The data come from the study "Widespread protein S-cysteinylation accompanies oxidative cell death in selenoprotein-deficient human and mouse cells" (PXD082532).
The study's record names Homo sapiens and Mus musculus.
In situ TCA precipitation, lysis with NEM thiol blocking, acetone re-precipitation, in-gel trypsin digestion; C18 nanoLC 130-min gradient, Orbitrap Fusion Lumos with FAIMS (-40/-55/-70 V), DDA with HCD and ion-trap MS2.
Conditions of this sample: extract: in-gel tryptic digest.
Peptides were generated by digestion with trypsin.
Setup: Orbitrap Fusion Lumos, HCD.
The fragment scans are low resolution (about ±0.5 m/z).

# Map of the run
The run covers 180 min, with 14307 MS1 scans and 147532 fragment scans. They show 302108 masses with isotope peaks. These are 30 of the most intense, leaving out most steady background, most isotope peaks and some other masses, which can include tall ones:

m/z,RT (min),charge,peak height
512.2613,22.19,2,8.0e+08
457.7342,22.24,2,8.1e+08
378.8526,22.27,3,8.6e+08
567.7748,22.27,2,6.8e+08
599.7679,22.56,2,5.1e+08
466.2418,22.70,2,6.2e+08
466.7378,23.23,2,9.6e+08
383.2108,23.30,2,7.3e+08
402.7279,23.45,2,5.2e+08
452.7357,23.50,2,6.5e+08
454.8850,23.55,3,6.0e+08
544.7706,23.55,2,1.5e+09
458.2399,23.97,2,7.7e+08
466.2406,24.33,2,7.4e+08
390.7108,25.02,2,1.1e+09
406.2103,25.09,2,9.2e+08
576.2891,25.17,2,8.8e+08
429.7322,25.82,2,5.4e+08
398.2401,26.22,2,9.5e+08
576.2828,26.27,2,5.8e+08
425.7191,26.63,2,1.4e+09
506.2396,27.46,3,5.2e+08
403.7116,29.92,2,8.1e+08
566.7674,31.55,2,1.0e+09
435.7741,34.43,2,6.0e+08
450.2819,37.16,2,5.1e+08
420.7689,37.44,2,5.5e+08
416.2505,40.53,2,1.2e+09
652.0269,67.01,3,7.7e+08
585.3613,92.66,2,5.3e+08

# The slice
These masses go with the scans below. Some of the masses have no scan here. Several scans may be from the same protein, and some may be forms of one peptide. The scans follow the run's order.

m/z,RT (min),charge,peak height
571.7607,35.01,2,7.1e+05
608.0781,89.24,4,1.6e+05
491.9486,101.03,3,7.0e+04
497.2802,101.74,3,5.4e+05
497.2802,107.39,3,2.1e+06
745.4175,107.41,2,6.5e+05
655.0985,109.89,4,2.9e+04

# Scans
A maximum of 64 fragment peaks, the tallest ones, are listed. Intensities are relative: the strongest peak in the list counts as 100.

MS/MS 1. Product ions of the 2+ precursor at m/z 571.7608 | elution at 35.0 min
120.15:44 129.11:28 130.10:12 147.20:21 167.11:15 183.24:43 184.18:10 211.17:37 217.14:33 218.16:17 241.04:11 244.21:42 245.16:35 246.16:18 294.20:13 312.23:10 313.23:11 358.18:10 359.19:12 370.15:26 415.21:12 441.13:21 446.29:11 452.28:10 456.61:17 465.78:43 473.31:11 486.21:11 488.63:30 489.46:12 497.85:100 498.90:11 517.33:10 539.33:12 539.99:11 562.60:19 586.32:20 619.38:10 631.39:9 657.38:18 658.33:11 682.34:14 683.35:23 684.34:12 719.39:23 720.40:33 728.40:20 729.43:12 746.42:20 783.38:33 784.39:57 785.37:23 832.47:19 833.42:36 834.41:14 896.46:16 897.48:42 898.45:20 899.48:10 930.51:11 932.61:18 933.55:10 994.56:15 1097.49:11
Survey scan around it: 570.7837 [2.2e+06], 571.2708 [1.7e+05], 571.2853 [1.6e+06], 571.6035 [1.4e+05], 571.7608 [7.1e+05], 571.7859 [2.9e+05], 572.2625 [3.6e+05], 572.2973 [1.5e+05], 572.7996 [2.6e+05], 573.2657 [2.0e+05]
Candidates:
- C(nem)GEAALNDPK (confidence 0.95)
Labelled peaks:
- y1, 147.20
- y2, 244.21
- y3, 359.19
- y4, 473.31
- y5, 586.32
- y6, 657.38
- y7, 728.40
- b3, 415.21
- b4, 486.21
- b7, 784.39
- y1-H2O, 129.11
- y9-H2O, 896.46
- y9-NH3, 897.48
- y7 iso1, 729.43
- b7 iso1, 785.37
- y9-NH3 iso1, 898.45

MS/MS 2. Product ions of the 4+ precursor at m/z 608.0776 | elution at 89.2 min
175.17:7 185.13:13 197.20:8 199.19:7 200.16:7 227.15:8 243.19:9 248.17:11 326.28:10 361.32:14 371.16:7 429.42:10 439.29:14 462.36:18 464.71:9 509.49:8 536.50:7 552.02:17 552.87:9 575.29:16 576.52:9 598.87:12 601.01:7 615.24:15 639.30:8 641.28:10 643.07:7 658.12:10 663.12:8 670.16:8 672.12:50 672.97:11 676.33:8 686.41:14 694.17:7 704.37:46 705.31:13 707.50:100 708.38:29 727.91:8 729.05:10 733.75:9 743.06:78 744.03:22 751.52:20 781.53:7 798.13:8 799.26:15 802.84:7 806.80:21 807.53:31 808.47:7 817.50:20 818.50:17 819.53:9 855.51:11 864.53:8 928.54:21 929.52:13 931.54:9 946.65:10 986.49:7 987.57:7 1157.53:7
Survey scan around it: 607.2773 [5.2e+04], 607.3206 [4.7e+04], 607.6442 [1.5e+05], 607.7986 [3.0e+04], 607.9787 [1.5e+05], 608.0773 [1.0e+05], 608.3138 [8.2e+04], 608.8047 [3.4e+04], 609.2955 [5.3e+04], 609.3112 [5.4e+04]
Candidates:
- KQELQDERDSLAAQLEITLTK (confidence 0.99)
Labelled peaks:
- y2, 248.17
- y3, 361.32
- y4, 462.36
- y5, 575.29
- y6, 704.37
- y7, 817.50
- y11²⁺, 601.01
- b10²⁺, 615.24
- b11²⁺, 672.12
- b12²⁺, 707.50
- b13²⁺, 743.06
- b14²⁺, 806.80
- y6-H2O, 686.41
- b14-H2O²⁺, 798.13
- y6 iso1, 705.31

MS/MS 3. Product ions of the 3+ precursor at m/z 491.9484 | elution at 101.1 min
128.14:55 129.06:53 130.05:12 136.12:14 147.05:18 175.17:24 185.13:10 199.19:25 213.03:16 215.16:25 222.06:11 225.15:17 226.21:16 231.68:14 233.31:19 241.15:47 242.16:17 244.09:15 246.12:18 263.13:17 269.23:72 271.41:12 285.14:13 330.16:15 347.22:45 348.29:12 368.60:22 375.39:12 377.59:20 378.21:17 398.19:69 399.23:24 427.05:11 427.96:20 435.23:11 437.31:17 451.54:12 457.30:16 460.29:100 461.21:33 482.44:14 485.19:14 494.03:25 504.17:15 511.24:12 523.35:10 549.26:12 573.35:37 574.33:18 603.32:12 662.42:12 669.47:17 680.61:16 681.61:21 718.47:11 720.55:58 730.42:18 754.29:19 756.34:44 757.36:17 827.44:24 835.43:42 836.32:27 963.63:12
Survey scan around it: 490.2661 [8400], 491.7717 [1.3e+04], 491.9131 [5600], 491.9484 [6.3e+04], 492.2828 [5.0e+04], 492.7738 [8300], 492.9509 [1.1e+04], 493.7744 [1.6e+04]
Candidates:
- (+26)-IEEIKDFLLTAR (confidence 0.85)
Labelled peaks:
- y1, 175.17
- y2, 246.12
- y3, 347.22
- y4, 460.29
- y5, 573.35
- y6, 720.55
- y7, 835.43
- y8, 963.63
- y8²⁺, 482.44
- y10²⁺, 603.32
- b2, 269.23
- b3, 398.19
- b4, 511.24
- b7²⁺, 451.54
- y3-NH3, 330.16
- a2, 241.15
- b3 iso1, 399.23
- y4 iso1, 461.21
- y5 iso1, 574.33
- y7 iso1, 836.32

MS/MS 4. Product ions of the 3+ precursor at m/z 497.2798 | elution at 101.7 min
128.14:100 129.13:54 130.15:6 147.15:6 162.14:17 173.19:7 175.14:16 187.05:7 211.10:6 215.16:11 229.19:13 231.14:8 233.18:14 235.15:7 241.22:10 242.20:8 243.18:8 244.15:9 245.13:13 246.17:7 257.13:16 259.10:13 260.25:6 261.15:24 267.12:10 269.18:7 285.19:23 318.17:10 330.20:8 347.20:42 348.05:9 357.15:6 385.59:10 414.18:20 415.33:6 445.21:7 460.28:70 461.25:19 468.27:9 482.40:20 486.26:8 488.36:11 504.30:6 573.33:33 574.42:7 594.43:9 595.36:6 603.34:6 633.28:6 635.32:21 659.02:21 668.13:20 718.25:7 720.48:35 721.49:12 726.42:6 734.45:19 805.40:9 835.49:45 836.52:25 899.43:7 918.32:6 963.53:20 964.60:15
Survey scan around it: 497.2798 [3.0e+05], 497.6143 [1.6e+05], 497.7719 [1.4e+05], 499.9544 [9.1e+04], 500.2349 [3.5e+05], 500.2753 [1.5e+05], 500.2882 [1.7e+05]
Against scan 3, the neutral mass is about 15.99 Da heavier. Recurring here: that scan's y3, y4, y5, y6, y7, y8, y8²⁺ and y10²⁺. Moved by the same mass: that scan's b2 to 285.19, b3 to 414.18.
Candidates:
- (ac)-IEEIKDFLLTAR (confidence 0.85)
Labelled peaks:
- y1, 175.14
- y3, 347.20
- y4, 460.28
- y5, 573.33
- y6, 720.48
- y7, 835.49
- y8, 963.53
- y8²⁺, 482.40
- y10²⁺, 603.34
- y11²⁺, 668.13
- b2, 285.19
- b3, 414.18
- b6²⁺, 385.59
- y3-NH3, 330.20
- y10-H2O²⁺, 594.43
- b2-H2O, 267.12
- b7-H2O, 899.43
- a1, 128.14
- a2, 257.13
- b3 iso1, 415.33
- y4 iso1, 461.25
- y5 iso1, 574.42
- y6 iso1, 721.49
- y7 iso1, 836.52
- y8 iso1, 964.60

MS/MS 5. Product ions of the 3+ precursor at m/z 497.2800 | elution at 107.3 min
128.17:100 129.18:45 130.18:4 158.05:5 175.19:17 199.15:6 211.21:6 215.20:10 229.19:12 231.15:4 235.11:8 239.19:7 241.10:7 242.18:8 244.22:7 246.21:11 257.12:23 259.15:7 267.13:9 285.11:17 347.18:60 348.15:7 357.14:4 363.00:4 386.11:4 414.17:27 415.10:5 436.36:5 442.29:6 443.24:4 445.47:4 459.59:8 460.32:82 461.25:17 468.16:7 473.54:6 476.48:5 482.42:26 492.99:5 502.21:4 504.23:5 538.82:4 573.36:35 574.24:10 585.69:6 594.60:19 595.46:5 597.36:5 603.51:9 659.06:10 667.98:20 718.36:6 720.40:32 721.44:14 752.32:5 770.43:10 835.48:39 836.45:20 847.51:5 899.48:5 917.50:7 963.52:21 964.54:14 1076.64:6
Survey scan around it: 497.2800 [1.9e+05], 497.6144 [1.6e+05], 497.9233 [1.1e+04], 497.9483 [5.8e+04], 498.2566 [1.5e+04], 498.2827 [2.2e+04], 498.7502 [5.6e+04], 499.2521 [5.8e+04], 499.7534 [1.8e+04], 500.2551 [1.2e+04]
The same precursor as scan 4, but 6 min later. Recurring here: scan 4's y4, y5, y6, y7, y8, y8²⁺, y10²⁺ and y11²⁺.
Candidates:
- (ac)-IEEIKDFLLTAR (confidence 0.85)
Labelled peaks:
- y1, 175.19
- y2, 246.21
- y3, 347.18
- y4, 460.32
- y5, 573.36
- y6, 720.40
- y7, 835.48
- y8, 963.52
- y8²⁺, 482.42
- y9, 1076.64
- y9²⁺, 538.82
- y10²⁺, 603.51
- y11²⁺, 667.98
- b2, 285.11
- b3, 414.17
- b6, 770.43
- b7, 917.50
- y1-NH3, 158.05
- y2-NH3, 229.19
- y4-H2O, 442.29
- b2-H2O, 267.13
- b7-H2O, 899.48
- a1, 128.17
- a2, 257.12
- b3 iso1, 415.10
- y4 iso1, 461.25
- y5 iso1, 574.24
- y6 iso1, 721.44
- y7 iso1, 836.45
- y8 iso1, 964.54

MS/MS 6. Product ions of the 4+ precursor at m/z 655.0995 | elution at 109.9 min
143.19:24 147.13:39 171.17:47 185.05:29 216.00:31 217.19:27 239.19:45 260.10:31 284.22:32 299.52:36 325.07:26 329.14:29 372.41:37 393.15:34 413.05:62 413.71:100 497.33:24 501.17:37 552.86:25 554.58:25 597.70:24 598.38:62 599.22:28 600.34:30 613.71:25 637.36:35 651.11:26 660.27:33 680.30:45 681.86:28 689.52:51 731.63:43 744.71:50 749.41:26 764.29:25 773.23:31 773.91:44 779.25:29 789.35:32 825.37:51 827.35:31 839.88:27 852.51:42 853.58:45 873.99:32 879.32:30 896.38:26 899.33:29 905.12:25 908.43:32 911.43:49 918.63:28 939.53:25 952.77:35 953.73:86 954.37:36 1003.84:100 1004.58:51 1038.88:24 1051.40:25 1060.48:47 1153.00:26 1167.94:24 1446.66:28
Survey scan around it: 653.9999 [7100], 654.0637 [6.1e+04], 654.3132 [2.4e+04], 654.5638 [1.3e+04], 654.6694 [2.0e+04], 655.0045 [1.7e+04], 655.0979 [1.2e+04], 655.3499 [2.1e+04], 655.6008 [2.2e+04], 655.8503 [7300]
Candidates:
- VALSQLTSLEMKDDFLHGLQMLK (confidence 0.99)
Labelled peaks:
- y1, 147.13
- y2, 260.10
- y6, 689.52
- y8, 939.53
- y17²⁺, 1003.84
- y18²⁺, 1060.48
- y20²⁺, 1167.94
- b2, 171.17
- b3, 284.22
- b15²⁺, 839.88
- a2, 143.19
- b16²⁺ or b9-NH3, 896.38

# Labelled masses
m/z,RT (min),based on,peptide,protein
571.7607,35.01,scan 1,C(nem)GEAALNDPK,CUL1
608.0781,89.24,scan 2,KQELQDERDSLAAQLEITLTK,ROCK2
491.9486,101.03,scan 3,(+26)-IEEIKDFLLTAR,RPL38
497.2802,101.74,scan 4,(ac)-IEEIKDFLLTAR,RPL38
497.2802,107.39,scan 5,(ac)-IEEIKDFLLTAR,RPL38
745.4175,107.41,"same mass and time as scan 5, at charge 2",(ac)-IEEIKDFLLTAR,RPL38
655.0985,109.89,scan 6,VALSQLTSLEMKDDFLHGLQMLK,POMK